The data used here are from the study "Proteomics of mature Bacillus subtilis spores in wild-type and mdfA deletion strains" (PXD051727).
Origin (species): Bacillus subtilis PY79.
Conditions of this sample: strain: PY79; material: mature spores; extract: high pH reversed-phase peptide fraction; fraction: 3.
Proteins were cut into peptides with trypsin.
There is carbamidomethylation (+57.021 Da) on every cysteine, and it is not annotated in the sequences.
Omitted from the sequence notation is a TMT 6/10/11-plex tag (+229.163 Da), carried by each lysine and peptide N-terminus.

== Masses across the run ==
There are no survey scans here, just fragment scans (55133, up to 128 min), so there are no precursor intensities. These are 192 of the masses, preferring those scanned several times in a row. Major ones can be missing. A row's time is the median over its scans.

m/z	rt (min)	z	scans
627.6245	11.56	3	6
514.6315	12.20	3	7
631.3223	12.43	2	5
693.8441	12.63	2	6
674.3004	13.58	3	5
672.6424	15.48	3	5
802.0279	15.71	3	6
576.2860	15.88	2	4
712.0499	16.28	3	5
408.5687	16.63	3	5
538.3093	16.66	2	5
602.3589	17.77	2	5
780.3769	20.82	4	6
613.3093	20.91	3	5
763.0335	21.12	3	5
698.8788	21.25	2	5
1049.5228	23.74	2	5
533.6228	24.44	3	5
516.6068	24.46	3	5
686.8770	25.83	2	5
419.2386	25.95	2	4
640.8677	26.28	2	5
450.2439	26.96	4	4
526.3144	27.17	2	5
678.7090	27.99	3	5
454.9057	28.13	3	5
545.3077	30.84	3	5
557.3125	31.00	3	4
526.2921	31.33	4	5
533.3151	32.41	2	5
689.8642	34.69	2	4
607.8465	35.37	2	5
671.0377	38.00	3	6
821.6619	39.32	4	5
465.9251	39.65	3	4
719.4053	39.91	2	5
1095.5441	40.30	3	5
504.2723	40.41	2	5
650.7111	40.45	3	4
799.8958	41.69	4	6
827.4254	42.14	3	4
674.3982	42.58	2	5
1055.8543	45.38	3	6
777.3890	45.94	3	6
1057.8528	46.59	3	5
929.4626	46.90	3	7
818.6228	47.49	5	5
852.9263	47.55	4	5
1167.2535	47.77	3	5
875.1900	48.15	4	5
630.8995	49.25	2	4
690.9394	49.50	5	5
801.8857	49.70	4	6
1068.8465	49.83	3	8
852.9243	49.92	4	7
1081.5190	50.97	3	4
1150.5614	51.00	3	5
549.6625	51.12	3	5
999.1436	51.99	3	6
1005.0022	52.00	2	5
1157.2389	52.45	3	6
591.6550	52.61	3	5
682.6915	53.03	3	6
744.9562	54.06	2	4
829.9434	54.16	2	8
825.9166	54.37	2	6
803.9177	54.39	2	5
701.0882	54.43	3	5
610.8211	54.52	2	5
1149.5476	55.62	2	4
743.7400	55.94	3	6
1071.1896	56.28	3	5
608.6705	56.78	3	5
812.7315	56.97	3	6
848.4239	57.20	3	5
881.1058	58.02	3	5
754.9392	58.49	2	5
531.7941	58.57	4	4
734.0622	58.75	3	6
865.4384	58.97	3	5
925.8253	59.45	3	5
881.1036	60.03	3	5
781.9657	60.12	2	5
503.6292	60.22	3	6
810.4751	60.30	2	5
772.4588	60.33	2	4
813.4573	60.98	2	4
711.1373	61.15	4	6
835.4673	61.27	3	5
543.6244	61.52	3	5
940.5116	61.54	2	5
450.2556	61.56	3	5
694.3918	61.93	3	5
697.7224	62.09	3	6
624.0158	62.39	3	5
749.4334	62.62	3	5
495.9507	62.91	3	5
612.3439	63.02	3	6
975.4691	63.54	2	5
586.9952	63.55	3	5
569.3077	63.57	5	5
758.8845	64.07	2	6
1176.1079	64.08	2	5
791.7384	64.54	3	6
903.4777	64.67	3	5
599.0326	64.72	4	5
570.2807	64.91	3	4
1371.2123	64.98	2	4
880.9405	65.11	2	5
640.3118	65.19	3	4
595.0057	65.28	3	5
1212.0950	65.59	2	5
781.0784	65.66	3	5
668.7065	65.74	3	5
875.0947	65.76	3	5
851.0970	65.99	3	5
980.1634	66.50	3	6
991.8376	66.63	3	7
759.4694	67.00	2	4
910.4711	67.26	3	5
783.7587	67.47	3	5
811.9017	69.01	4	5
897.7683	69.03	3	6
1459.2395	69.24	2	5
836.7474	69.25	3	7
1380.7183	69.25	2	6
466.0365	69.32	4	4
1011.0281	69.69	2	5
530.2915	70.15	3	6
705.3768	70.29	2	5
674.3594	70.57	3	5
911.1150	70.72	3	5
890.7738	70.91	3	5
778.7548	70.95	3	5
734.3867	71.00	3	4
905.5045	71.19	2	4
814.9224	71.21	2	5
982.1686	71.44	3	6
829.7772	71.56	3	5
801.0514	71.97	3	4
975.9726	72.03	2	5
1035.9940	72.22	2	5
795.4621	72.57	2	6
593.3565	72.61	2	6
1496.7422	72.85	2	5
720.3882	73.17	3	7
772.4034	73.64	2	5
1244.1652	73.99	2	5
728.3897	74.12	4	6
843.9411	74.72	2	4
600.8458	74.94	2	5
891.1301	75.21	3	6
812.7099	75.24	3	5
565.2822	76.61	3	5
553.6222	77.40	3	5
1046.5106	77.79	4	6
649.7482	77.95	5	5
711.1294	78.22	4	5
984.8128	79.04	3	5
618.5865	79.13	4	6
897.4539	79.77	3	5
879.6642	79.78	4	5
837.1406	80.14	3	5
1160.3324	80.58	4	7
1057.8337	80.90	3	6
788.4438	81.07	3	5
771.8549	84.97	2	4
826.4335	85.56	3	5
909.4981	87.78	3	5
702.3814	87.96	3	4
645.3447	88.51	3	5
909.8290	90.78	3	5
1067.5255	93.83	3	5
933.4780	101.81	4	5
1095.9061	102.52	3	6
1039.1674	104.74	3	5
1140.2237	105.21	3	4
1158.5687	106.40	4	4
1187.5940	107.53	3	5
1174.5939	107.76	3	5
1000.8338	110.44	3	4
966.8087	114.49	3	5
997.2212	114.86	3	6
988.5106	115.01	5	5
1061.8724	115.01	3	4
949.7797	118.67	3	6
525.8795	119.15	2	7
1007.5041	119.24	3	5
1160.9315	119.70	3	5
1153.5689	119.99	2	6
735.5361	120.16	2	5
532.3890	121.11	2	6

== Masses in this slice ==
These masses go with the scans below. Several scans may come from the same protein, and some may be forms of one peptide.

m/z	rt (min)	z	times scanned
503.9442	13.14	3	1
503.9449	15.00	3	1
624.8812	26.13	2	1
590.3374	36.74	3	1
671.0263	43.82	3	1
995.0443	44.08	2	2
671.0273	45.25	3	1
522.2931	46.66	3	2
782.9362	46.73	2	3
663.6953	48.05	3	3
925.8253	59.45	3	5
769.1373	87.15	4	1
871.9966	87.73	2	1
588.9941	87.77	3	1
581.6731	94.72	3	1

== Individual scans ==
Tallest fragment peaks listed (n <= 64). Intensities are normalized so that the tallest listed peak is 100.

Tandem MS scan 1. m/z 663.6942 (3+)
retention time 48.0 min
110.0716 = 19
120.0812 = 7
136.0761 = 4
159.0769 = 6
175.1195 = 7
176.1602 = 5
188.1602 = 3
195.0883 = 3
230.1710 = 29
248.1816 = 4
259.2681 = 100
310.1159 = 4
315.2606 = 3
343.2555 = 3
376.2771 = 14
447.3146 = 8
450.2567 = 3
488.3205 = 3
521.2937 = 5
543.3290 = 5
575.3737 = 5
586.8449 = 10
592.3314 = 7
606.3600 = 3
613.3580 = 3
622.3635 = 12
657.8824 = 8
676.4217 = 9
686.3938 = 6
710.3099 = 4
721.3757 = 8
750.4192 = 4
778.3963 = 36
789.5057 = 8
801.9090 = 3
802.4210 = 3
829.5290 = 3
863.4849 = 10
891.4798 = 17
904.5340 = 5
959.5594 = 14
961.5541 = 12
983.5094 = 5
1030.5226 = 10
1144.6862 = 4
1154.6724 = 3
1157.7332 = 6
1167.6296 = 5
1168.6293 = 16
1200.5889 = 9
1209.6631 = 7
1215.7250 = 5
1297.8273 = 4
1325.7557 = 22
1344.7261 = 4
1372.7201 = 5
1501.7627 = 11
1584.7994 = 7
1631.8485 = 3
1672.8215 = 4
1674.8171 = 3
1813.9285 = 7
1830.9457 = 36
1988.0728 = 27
Fragment ions:
- imm. H, 110.0716
- imm. Y, 136.0761
- whole tag, 230.1710
- int(HGD), 310.1159
- y1, 376.2771
- y2, 447.3146
- b2, 450.2567
- b3, 521.2937
- y3, 575.3737
- b4, 592.3314
- y4, 676.4217
- b5, 721.3757
- b6, 778.3963
- y5, 789.5057
- a7, 863.4849
- b7, 891.4798
- y6, 904.5340
- y7, 961.5541
- b10, 1200.5889
Peptide: GYAAEGIHGDLTQAK (probable)
Source protein: DEAD-box ATP-dependent RNA helicase CshA (cshA, P96614)

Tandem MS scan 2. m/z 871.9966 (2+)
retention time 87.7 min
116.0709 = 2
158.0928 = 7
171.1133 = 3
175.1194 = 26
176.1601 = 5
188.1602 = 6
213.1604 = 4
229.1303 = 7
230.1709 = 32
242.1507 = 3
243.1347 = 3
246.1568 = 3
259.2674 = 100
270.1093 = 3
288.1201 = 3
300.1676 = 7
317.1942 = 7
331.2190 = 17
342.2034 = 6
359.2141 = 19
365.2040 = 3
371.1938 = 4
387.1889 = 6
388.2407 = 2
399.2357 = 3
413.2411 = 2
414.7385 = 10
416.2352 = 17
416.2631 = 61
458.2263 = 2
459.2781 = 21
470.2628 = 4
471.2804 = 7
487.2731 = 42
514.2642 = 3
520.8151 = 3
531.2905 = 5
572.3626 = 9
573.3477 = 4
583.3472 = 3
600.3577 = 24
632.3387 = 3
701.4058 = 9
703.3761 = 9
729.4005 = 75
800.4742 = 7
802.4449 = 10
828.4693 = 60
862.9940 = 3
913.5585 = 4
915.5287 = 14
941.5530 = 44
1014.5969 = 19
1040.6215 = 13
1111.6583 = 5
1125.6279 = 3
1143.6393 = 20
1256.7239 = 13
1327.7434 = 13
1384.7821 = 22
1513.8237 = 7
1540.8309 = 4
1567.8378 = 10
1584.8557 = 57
Fragment ions:
- y1-NH3, 158.0928
- int(VA), 171.1133
- y1, 175.1194
- int(VL), 213.1604
- y2-NH3, 229.1303
- whole tag, 230.1709
- int(GAI), 242.1507
- int(IE), 243.1347
- y2, 246.1568
- int(ATD-H2O), 270.1093
- int(ATD), 288.1201
- y3-NH3, 300.1676
- y3, 317.1942
- a1, 331.2190
- int(IEV), 342.2034
- b1, 359.2141
- int(GAIE), 371.1938
- int(VATD), 387.1889
- a2, 388.2407
- y4-NH3, 399.2357
- int(AIEV), 413.2411
- b2, 416.2352
- y4, 416.2631
- a3, 459.2781
- b3, 487.2731
- y5-NH3, 514.2642
- y5, 531.2905
- a4, 572.3626
- b4, 600.3577
- y6, 632.3387
- a5, 701.4058
- y7, 703.3761
- b5, 729.4005
- a6, 800.4742
- y8, 802.4449
- b6, 828.4693
- precursor-H2O(2+), 862.9940
- a7, 913.5585
- y9, 915.5287
- b7, 941.5530
- y10, 1014.5969
- b8, 1040.6215
- b9, 1111.6583
- y11-H2O, 1125.6279
- y11, 1143.6393
- y12, 1256.7239
- b11, 1327.7434
- y14, 1384.7821
Peptide: EGAIEVLVATDVAAR (confident)
Source protein: DEAD-box ATP-dependent RNA helicase CshA (cshA, P96614)

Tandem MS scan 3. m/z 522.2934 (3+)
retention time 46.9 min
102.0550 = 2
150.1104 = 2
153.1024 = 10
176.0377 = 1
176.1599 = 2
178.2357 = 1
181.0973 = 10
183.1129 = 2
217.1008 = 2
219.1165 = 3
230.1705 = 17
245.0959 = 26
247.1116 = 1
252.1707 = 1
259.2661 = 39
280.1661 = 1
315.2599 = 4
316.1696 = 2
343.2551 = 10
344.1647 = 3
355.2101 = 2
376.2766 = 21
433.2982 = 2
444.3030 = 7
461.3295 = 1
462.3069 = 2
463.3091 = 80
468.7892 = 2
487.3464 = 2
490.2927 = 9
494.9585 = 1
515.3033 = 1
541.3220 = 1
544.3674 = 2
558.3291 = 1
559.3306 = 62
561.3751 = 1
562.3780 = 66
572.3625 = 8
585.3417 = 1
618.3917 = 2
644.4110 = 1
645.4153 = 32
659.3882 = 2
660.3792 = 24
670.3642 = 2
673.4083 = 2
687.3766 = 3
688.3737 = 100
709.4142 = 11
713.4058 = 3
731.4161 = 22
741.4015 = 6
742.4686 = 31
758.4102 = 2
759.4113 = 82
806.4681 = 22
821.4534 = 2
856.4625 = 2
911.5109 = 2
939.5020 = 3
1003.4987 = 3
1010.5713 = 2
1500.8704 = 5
Fragment ions:
- imm. E, 102.0550
- int(PM(+15.99)-CO), 217.1008
- int(M(+15.99)V-CO), 219.1165
- whole tag, 230.1705
- int(PM(+15.99)), 245.0959
- int(M(+15.99)V), 247.1116
- a1, 315.2599
- b1, 343.2551
- int(PM(+15.99)V), 344.1647
- y4(2+), 355.2101
- y1, 376.2766
- b2, 444.3030
- y2, 463.3091
- b3-H2O, 541.3220
- y3-H2O, 544.3674
- b3, 559.3306
- y3, 562.3780
- y4-CH4SO, 645.4153
- a4, 660.3792
- b4-H2O, 670.3642
- b4, 688.3737
- y4, 709.4142
- a5, 731.4161
- b5-H2O, 741.4015
- y5-CH4SO, 742.4686
- b5, 759.4113
- y5, 806.4681
- b6, 856.4625
- b7-CH4SO, 939.5020
- b7, 1003.4987
Peptide: LTDEAPM(+15.99)VSK (confident)
Source protein: DEAD-box ATP-dependent RNA helicase CshA (cshA, P96614)

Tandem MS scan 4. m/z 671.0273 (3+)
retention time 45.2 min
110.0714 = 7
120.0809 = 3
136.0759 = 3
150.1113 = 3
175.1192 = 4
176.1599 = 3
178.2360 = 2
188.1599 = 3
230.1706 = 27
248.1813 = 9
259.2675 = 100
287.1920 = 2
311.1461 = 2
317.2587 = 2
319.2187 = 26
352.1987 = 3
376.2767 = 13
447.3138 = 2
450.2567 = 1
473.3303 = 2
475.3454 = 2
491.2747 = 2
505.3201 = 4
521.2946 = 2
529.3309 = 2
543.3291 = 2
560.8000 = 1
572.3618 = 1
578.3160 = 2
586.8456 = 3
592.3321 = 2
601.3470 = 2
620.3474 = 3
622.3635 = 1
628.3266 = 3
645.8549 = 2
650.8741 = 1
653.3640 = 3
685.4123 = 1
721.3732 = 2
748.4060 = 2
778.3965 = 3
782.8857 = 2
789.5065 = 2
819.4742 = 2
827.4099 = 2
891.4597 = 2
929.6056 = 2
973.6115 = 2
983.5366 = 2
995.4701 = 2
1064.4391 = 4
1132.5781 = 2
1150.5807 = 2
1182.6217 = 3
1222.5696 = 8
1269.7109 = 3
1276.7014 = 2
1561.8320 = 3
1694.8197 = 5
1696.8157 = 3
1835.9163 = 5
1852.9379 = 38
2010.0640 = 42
Fragment ions:
- imm. H, 110.0714
- imm. Y, 136.0759
- whole tag, 230.1706
- b1, 287.1920
- y1, 376.2767
- y2, 447.3138
- b2, 450.2567
- b3, 521.2946
- y8(2+), 560.8000
- b4, 592.3321
- y10(2+), 645.8549
- b5, 721.3732
- b6, 778.3965
- b13(2+), 782.8857
- y5, 789.5065
- y7, 983.5366
- b10, 1222.5696
- y13, 1561.8320
Peptide: GYAAEGIHGDLTQAK and a sodium ion in place of a proton (+21.982 Da), position not fixed by the fragments (possible)
Source protein: DEAD-box ATP-dependent RNA helicase CshA (cshA, P96614), if the peptide is right

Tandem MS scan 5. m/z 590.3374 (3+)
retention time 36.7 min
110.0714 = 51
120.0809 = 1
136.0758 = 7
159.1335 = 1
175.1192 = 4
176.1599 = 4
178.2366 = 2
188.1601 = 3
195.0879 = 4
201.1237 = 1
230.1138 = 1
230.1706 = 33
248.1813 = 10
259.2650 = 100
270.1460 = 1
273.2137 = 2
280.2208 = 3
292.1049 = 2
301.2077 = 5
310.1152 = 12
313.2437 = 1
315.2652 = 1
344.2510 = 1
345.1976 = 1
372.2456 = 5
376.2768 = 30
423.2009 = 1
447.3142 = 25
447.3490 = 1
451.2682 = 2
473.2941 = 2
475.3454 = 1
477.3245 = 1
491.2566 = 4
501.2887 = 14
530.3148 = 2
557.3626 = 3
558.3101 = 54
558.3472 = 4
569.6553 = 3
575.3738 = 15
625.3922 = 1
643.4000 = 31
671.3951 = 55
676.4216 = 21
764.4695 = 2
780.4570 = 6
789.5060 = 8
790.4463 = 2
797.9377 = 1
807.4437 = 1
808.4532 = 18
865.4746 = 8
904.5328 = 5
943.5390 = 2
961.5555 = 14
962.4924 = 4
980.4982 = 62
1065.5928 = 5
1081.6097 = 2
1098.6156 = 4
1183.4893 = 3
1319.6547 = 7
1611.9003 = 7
Relative to scan 1, the neutral mass is about 220.07 Da lighter. Recurring here: that scan's y1, y2, y3, y4, y5, y6 and y7. Moved by the same mass: that scan's b7 to 671.3951 (b5 here), b10 to 980.4982 (b8 here).
Fragment ions:
- imm. H, 110.0714
- int(HG), 195.0879
- int(TQ), 230.1138
- whole tag, 230.1706
- a1, 273.2137
- b1, 301.2077
- int(HGD), 310.1152
- a2, 344.2510
- b2, 372.2456
- y1, 376.2768
- int(IHGD), 423.2009
- y2, 447.3142
- a3, 473.2941
- b3, 501.2887
- a4, 530.3148
- y3-H2O, 557.3626
- b4, 558.3101
- y3-NH3, 558.3472
- y3, 575.3738
- a5, 643.4000
- b5, 671.3951
- y4, 676.4216
- a6, 780.4570
- y5, 789.5060
- b6-H2O, 790.4463
- b6, 808.4532
- b7, 865.4746
- y6, 904.5328
- y7-H2O, 943.5390
- y7, 961.5555
- b8-H2O, 962.4924
- b8, 980.4982
- y8, 1098.6156
Peptide: AAEGIHGDLTQAK (confident)
Source protein: DEAD-box ATP-dependent RNA helicase CshA (cshA, P96614)

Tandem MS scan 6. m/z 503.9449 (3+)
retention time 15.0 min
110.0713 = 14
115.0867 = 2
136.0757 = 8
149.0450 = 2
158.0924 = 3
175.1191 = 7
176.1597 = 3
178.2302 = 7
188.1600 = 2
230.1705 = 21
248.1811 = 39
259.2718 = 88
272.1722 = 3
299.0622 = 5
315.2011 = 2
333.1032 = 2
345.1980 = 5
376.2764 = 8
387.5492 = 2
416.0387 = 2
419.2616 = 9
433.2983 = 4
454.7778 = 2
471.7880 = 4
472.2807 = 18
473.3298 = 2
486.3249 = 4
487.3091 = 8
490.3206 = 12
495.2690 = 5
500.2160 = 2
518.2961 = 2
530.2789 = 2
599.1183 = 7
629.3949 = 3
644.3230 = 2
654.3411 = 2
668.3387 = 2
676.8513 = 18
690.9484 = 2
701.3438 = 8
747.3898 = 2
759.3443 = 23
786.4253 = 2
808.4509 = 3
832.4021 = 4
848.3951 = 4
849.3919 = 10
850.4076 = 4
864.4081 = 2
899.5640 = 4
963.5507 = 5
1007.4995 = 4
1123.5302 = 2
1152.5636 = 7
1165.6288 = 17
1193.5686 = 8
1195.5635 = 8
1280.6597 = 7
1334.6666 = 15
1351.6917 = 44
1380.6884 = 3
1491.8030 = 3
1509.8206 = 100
Fragment ions:
- imm. Y, 136.0757
- whole tag, 230.1705
- y4-NH3(2+), 315.2011
- b1, 345.1980
- y1, 376.2764
- y2, 433.2983
- y3, 490.3206
- b3, 530.2789
- y4-NH3, 629.3949
- b5, 644.3230
- b6, 701.3438
- b7, 864.4081
- y10, 1165.6288
- precursor, 1509.8206
Peptide: DGQGGGYRGGK (probable)
Source protein: DEAD-box ATP-dependent RNA helicase CshA (cshA, P96614)

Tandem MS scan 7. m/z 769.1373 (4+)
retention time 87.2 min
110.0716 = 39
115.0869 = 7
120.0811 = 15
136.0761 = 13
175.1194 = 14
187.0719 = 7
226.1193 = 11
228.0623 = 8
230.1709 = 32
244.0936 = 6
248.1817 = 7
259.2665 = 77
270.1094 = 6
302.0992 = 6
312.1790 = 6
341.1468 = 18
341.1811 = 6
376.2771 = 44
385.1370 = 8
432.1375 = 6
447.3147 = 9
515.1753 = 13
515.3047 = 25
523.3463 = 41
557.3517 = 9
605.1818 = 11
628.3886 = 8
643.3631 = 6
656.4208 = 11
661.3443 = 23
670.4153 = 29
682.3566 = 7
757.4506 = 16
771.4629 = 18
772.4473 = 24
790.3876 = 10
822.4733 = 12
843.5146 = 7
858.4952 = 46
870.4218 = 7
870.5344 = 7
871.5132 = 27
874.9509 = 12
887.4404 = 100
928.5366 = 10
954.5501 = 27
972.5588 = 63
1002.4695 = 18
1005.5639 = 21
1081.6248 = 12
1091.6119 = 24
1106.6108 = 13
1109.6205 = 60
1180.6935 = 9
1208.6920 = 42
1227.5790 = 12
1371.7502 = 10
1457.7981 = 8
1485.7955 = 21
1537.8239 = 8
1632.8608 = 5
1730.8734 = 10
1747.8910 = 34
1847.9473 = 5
Fragment ions:
- imm. H, 110.0716
- imm. F, 120.0811
- imm. Y, 136.0761
- y1, 175.1194
- int(PQ), 226.1193
- whole tag, 230.1709
- int(QD), 244.0936
- y2, 312.1790
- int(PQD), 341.1468
- b3, 515.3047
- b4, 628.3886
- y5, 661.3443
- b6, 772.4473
- y6, 790.3876
- a7, 843.5146
- y7-NH3, 870.4218
- b7, 871.5132
- y7, 887.4404
- b8-H2O, 954.5501
- b8, 972.5588
- y8, 1002.4695
- a9, 1081.6248
- b9-H2O, 1091.6119
- b9, 1109.6205
- a10, 1180.6935
- b10, 1208.6920
- y10, 1227.5790
- b11, 1371.7502
- a12, 1457.7981
- b12, 1485.7955
- b13, 1632.8608
- b14-NH3, 1730.8734
- b14, 1747.8910
Peptide: GLDISGVTHVYNFDVPQDPESYVHR (confident)
Source protein: DEAD-box ATP-dependent RNA helicase CshA (cshA, P96614)

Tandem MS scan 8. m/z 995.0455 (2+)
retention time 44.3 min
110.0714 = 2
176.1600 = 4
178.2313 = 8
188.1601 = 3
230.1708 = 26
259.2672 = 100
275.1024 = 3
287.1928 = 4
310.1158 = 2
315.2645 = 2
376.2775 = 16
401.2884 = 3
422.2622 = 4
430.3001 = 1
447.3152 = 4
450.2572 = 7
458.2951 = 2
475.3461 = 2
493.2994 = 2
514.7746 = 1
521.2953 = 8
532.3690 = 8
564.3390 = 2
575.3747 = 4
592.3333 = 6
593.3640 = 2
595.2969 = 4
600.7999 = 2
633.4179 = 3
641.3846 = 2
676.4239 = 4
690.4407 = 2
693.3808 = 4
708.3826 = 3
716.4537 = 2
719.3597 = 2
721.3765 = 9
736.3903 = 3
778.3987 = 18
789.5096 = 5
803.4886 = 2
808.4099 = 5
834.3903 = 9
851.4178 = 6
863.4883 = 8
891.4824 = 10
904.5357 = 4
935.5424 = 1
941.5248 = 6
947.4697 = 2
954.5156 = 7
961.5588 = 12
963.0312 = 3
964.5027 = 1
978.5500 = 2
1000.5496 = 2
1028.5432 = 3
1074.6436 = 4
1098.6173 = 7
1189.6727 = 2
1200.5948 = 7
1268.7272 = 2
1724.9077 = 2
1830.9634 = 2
The same neutral mass as scan 1, at another charge, but 4 min earlier. Shared peaks include scan 1's b10, y1, y2, y3, y4, y5, y6 and y7.
Fragment ions:
- imm. H, 110.0714
- whole tag, 230.1708
- b1, 287.1928
- int(HGD), 310.1158
- y1, 376.2775
- a2, 422.2622
- y2, 447.3152
- b2, 450.2572
- a3, 493.2994
- b8(2+), 514.7746
- b3, 521.2953
- a4, 564.3390
- y3, 575.3747
- b4, 592.3333
- b10(2+), 600.7999
- y4, 676.4239
- a5, 693.3808
- b5, 721.3765
- b6, 778.3987
- y5, 789.5096
- a7, 863.4883
- b7, 891.4824
- y6, 904.5357
- y7, 961.5588
- a8, 1000.5496
- b8, 1028.5432
- y8, 1098.6173
- b10, 1200.5948
- y10, 1268.7272
Peptide: GYAAEGIHGDLTQAK (confident)
Source protein: DEAD-box ATP-dependent RNA helicase CshA (cshA, P96614)

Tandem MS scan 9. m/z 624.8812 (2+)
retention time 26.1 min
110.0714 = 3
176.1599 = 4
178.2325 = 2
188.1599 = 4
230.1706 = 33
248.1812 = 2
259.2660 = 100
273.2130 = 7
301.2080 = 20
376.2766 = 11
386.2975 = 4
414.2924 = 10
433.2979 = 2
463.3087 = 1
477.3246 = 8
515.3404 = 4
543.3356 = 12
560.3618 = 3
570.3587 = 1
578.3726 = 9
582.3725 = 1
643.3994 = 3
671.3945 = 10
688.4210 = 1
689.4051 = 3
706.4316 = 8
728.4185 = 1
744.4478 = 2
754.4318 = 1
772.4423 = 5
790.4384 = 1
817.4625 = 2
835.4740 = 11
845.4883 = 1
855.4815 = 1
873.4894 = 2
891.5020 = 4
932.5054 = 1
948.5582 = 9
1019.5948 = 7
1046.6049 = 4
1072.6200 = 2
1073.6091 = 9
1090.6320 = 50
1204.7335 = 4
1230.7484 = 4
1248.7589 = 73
Fragment ions:
- whole tag, 230.1706
- a1, 273.2130
- b1, 301.2080
- y1, 376.2766
- a2, 386.2975
- b2, 414.2924
- y2, 477.3246
- a3, 515.3404
- b3, 543.3356
- y3-H2O, 560.3618
- y3, 578.3726
- a4, 643.3994
- b4, 671.3945
- y4-H2O, 688.4210
- y4-NH3, 689.4051
- y4, 706.4316
- a5, 744.4478
- b5-H2O, 754.4318
- b5, 772.4423
- y5-H2O, 817.4625
- y5, 835.4740
- b6-H2O, 855.4815
- b6, 873.4894
- y6, 948.5582
- precursor, 1248.7589
Peptide: AIEQTTK (confident)
Source protein: DEAD-box ATP-dependent RNA helicase CshA (cshA, P96614)

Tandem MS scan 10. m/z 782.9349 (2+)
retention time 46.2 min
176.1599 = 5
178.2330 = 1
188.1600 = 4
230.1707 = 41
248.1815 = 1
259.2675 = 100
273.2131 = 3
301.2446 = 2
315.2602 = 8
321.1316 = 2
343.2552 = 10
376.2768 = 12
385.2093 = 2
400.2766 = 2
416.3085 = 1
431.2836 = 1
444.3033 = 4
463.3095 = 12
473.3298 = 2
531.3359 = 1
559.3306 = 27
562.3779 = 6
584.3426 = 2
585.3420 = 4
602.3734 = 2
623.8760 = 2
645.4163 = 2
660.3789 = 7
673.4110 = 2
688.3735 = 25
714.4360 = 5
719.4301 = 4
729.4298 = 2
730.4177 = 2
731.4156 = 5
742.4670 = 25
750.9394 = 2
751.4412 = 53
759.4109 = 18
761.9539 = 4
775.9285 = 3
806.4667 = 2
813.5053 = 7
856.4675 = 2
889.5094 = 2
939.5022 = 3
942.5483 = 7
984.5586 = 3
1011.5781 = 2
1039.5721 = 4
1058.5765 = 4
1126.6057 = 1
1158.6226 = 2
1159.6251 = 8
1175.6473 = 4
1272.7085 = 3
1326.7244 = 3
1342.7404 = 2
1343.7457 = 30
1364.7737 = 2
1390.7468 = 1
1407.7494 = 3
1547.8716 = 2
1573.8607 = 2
Same neutral mass as scan 3, at another charge. Recurring here: that scan's b3, b4, b5, b6, y1, y2, y3 and y5.
Fragment ions:
- whole tag, 230.1707
- a1, 315.2602
- b1, 343.2552
- y1, 376.2768
- a2, 416.3085
- b2, 444.3033
- y2, 463.3095
- a3, 531.3359
- b3, 559.3306
- y3, 562.3779
- y4-CH4SO, 645.4163
- a4, 660.3789
- b4, 688.3735
- a5, 731.4156
- y5-CH4SO, 742.4670
- precursor-CH4SO(2+), 750.9394
- b5, 759.4109
- y5, 806.4667
- y6-CH4SO, 813.5053
- b6, 856.4675
- b7-CH4SO, 939.5022
- y7-CH4SO, 942.5483
- y9-CH4SO, 1158.6226
Peptide: LTDEAPM(+15.99)VSK (confident)
Source protein: DEAD-box ATP-dependent RNA helicase CshA (cshA, P96614)

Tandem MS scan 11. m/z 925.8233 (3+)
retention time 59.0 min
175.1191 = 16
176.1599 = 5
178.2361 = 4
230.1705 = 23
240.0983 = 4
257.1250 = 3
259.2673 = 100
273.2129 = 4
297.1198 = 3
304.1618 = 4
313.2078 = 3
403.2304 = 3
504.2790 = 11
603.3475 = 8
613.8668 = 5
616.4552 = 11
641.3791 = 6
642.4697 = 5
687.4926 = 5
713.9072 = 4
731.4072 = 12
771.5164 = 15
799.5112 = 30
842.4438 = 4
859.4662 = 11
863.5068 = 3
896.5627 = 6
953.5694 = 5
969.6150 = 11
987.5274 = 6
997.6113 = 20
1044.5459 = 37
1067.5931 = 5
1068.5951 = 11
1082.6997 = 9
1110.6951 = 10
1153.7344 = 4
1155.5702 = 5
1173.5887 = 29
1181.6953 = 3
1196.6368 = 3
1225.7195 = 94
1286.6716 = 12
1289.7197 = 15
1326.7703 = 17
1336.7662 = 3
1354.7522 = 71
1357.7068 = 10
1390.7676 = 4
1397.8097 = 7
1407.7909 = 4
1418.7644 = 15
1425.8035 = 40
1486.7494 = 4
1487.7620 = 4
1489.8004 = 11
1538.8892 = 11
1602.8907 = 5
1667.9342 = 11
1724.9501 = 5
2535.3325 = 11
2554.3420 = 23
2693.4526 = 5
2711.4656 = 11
Fragment ions:
- y1, 175.1191
- whole tag, 230.1705
- y2, 304.1618
- y3, 403.2304
- y4, 504.2790
- y5, 603.3475
- y6, 731.4072
- b3-CH4SO, 799.5112
- y7-NH3, 842.4438
- y7, 859.4662
- b3, 863.5068
- b4-CH4SO, 896.5627
- y8, 987.5274
- b5-CH4SO, 997.6113
- y9, 1044.5459
- b6-CH4SO, 1110.6951
- y10-H2O, 1155.5702
- y10, 1173.5887
- b7-CH4SO, 1225.7195
- y11, 1286.6716
- b7, 1289.7197
- y12, 1357.7068
- a8, 1390.7676
- b8, 1418.7644
- b9-CH4SO, 1425.8035
- y13, 1486.7494
- y13+i, 1487.7620
- b9, 1489.8004
- b10-CH4SO, 1538.8892
- b10, 1602.8907
- b11-CH4SO, 1667.9342
- b12-CH4SO, 1724.9501
Peptide: M(+15.99)KEPTLDEALEGQQQVTVER (confident)
Source protein: DEAD-box ATP-dependent RNA helicase CshA (cshA, P96614)

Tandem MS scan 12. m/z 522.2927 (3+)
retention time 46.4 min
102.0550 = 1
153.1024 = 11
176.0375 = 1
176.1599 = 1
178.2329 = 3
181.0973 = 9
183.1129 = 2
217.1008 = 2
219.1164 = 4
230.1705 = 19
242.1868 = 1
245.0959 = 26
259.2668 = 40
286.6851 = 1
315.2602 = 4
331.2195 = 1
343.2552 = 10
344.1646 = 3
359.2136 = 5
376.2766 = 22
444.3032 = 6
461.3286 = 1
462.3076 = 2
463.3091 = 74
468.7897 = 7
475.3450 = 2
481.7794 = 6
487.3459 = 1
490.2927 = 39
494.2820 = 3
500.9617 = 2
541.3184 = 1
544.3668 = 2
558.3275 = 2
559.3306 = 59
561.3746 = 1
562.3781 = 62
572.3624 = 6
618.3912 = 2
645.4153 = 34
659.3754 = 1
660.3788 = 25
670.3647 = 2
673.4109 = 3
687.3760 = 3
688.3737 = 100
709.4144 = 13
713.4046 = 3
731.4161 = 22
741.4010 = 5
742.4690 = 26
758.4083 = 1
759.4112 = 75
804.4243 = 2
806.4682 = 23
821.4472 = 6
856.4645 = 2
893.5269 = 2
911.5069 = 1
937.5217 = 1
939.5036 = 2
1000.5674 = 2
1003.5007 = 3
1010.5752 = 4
Same neutral mass as scan 10, at another charge and at about the same time. The peaks in common include scan 10's b3, b4, b5, b6, y1, y2, y3 and y5.
Fragment ions:
- imm. E, 102.0550
- int(PM(+15.99)-CO), 217.1008
- whole tag, 230.1705
- int(PM(+15.99)), 245.0959
- a1, 315.2602
- b1, 343.2552
- int(PM(+15.99)V), 344.1646
- y1, 376.2766
- b2, 444.3032
- y2, 463.3091
- precursor-CH4SO(3+), 500.9617
- b3-H2O, 541.3184
- y3-H2O, 544.3668
- b3, 559.3306
- y3, 562.3781
- y4-CH4SO, 645.4153
- a4, 660.3788
- b4-H2O, 670.3647
- b4, 688.3737
- y4, 709.4144
- a5, 731.4161
- b5-H2O, 741.4010
- y5-CH4SO, 742.4690
- b5, 759.4112
- y5, 806.4682
- b6, 856.4645
- b7-CH4SO, 939.5036
- b7, 1003.5007
Peptide: LTDEAPM(+15.99)VSK (confident)
Source protein: DEAD-box ATP-dependent RNA helicase CshA (cshA, P96614)

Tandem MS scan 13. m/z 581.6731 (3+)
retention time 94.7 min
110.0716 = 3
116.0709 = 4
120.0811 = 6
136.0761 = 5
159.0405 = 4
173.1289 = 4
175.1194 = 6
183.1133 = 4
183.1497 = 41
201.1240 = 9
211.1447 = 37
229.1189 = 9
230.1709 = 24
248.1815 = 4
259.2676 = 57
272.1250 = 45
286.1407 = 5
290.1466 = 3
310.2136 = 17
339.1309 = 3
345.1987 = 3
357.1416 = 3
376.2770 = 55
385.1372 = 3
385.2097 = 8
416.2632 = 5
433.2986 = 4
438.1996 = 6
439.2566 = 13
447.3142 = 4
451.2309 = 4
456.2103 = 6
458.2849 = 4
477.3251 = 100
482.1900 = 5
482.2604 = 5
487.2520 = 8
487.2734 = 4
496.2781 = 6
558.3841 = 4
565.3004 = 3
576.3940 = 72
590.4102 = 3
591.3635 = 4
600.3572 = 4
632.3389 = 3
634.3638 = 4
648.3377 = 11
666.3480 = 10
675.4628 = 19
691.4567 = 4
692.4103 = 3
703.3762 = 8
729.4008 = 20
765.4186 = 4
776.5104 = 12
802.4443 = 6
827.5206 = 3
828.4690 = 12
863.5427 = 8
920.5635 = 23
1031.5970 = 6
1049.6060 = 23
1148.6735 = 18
Same neutral mass as scan 2, at another charge, but 7 min later. Recurring here: scan 2's b4, b5, b6, y1, y4, y6, y7 and y8.
Fragment ions:
- y1, 175.1194
- whole tag, 230.1709
- y4, 416.2632
- b3, 487.2734
- b4, 600.3572
- y6, 632.3389
- y7, 703.3762
- b5, 729.4008
- y8, 802.4443
- b6, 828.4690
Peptide: EGAIEVLVATDVAAR (likely)
Source protein: DEAD-box ATP-dependent RNA helicase CshA (cshA, P96614), if the peptide is right

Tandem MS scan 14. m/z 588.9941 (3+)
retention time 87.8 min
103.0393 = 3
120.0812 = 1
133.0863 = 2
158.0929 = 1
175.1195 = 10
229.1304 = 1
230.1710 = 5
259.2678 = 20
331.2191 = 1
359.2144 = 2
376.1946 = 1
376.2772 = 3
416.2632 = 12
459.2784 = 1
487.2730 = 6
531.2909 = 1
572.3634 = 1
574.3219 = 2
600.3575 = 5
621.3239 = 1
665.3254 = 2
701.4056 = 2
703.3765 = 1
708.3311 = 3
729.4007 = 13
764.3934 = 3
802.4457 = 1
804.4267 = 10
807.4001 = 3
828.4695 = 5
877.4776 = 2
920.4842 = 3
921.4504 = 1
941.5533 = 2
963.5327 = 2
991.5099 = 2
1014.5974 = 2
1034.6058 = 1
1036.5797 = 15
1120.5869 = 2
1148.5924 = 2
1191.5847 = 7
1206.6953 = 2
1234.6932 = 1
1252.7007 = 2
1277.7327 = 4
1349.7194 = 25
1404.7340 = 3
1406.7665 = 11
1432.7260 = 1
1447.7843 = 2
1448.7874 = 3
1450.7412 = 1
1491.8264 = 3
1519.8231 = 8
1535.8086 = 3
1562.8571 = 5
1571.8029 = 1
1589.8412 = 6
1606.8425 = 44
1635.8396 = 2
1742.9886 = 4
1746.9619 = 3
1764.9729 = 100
Fragment ions: -
Peptide: none found

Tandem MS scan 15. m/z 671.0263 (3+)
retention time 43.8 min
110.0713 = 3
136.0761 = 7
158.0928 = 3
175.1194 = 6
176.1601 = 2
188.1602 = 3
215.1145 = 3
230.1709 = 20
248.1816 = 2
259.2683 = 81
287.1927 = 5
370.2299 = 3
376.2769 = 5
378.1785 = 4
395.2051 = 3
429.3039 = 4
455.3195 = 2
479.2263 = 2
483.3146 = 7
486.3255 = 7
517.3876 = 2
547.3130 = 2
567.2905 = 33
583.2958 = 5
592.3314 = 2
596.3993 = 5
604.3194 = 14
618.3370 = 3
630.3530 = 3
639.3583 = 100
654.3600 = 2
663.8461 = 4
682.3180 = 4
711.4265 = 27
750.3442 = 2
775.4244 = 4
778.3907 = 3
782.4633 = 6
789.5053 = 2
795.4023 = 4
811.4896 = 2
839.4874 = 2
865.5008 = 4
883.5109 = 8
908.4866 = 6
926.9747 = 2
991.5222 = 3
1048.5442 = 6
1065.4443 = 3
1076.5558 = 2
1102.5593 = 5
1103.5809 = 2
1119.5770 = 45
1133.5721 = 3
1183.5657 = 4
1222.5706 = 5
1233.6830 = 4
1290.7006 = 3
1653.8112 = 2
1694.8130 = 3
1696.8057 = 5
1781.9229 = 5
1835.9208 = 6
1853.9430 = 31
Fragment ions:
- imm. H, 110.0713
- imm. Y, 136.0761
- whole tag, 230.1709
- b1, 287.1927
- y1, 376.2769
- y2-H2O, 429.3039
- b4, 592.3314
- b6, 778.3907
- y5, 789.5053
- b10, 1222.5706
- y9, 1233.6830
- y10, 1290.7006
Peptide: GYAAEGIHGDLTQAK plus a sodium ion in place of a proton (+21.982 Da), site not determined (possible)
Source protein: DEAD-box ATP-dependent RNA helicase CshA (cshA, P96614), if the peptide is right

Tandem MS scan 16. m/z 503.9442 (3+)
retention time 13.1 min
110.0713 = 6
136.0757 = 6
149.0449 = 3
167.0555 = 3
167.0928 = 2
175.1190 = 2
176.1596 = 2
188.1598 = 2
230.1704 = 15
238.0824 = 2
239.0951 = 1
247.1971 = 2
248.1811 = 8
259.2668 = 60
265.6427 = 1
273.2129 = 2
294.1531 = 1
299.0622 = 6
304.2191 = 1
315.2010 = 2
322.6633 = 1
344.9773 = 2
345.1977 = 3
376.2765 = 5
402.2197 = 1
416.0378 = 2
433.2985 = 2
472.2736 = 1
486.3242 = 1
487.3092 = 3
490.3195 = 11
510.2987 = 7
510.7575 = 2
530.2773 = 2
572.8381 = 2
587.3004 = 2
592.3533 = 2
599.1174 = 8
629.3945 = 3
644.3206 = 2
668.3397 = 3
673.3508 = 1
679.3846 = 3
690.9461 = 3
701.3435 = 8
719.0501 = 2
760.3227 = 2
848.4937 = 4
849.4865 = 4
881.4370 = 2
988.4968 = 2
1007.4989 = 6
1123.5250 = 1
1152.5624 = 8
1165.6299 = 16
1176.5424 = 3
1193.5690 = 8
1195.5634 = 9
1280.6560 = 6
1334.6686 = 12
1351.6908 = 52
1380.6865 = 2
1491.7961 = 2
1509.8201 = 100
Same precursor as scan 6, but 2 min earlier. Shared peaks include scan 6's b1, b3, b5, b6, y1, y2, y3 and y10.
Fragment ions:
- imm. Y, 136.0757
- whole tag, 230.1704
- y4-NH3(2+), 315.2010
- b1, 345.1977
- y1, 376.2765
- b2, 402.2197
- y2, 433.2985
- y3, 490.3195
- b8(2+), 510.7575
- b3, 530.2773
- b4, 587.3004
- y4-NH3, 629.3945
- b5, 644.3206
- a6, 673.3508
- b6, 701.3435
- y6-NH3, 849.4865
- y10, 1165.6299
- precursor, 1509.8201
Peptide: DGQGGGYRGGK (confident)
Source protein: DEAD-box ATP-dependent RNA helicase CshA (cshA, P96614)

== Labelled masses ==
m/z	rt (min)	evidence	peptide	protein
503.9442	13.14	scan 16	DGQGGGYRGGK	cshA
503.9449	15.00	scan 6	DGQGGGYRGGK	cshA
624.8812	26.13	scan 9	AIEQTTK	cshA
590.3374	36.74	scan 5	AAEGIHGDLTQAK	cshA
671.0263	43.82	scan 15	GYAAEGIHGDLTQAK with a sodium ion in place of a proton (+21.982 Da) (unlocalised) (only a guess)	cshA, if the peptide is right
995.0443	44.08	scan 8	GYAAEGIHGDLTQAK	cshA
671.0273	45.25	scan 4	GYAAEGIHGDLTQAK and a sodium ion in place of a proton (+21.982 Da), position not fixed by the fragments (only a guess)	cshA, if the peptide is right
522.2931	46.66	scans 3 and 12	LTDEAPM(+15.99)VSK	cshA
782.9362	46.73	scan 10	LTDEAPM(+15.99)VSK	cshA
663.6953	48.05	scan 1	GYAAEGIHGDLTQAK	cshA
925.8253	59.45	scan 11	M(+15.99)KEPTLDEALEGQQQVTVER	cshA
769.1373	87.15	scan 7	GLDISGVTHVYNFDVPQDPESYVHR	cshA
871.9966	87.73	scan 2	EGAIEVLVATDVAAR	cshA
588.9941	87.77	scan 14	unknown	-
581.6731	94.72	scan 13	EGAIEVLVATDVAAR (uncertain)	cshA, if the peptide is right

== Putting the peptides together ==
- Scans 1, 2, 3, 5, 6, 7, 8, 9, 10, 11, 12 and 16: 8 peptides of DEAD-box ATP-dependent RNA helicase CshA (cshA, P96614). These scans cover residues 265-279, 289-328, 355-361, 367-386, 434-443 and 455-465 of its 494 residues. Scans 4, 13 and 15 may belong here too.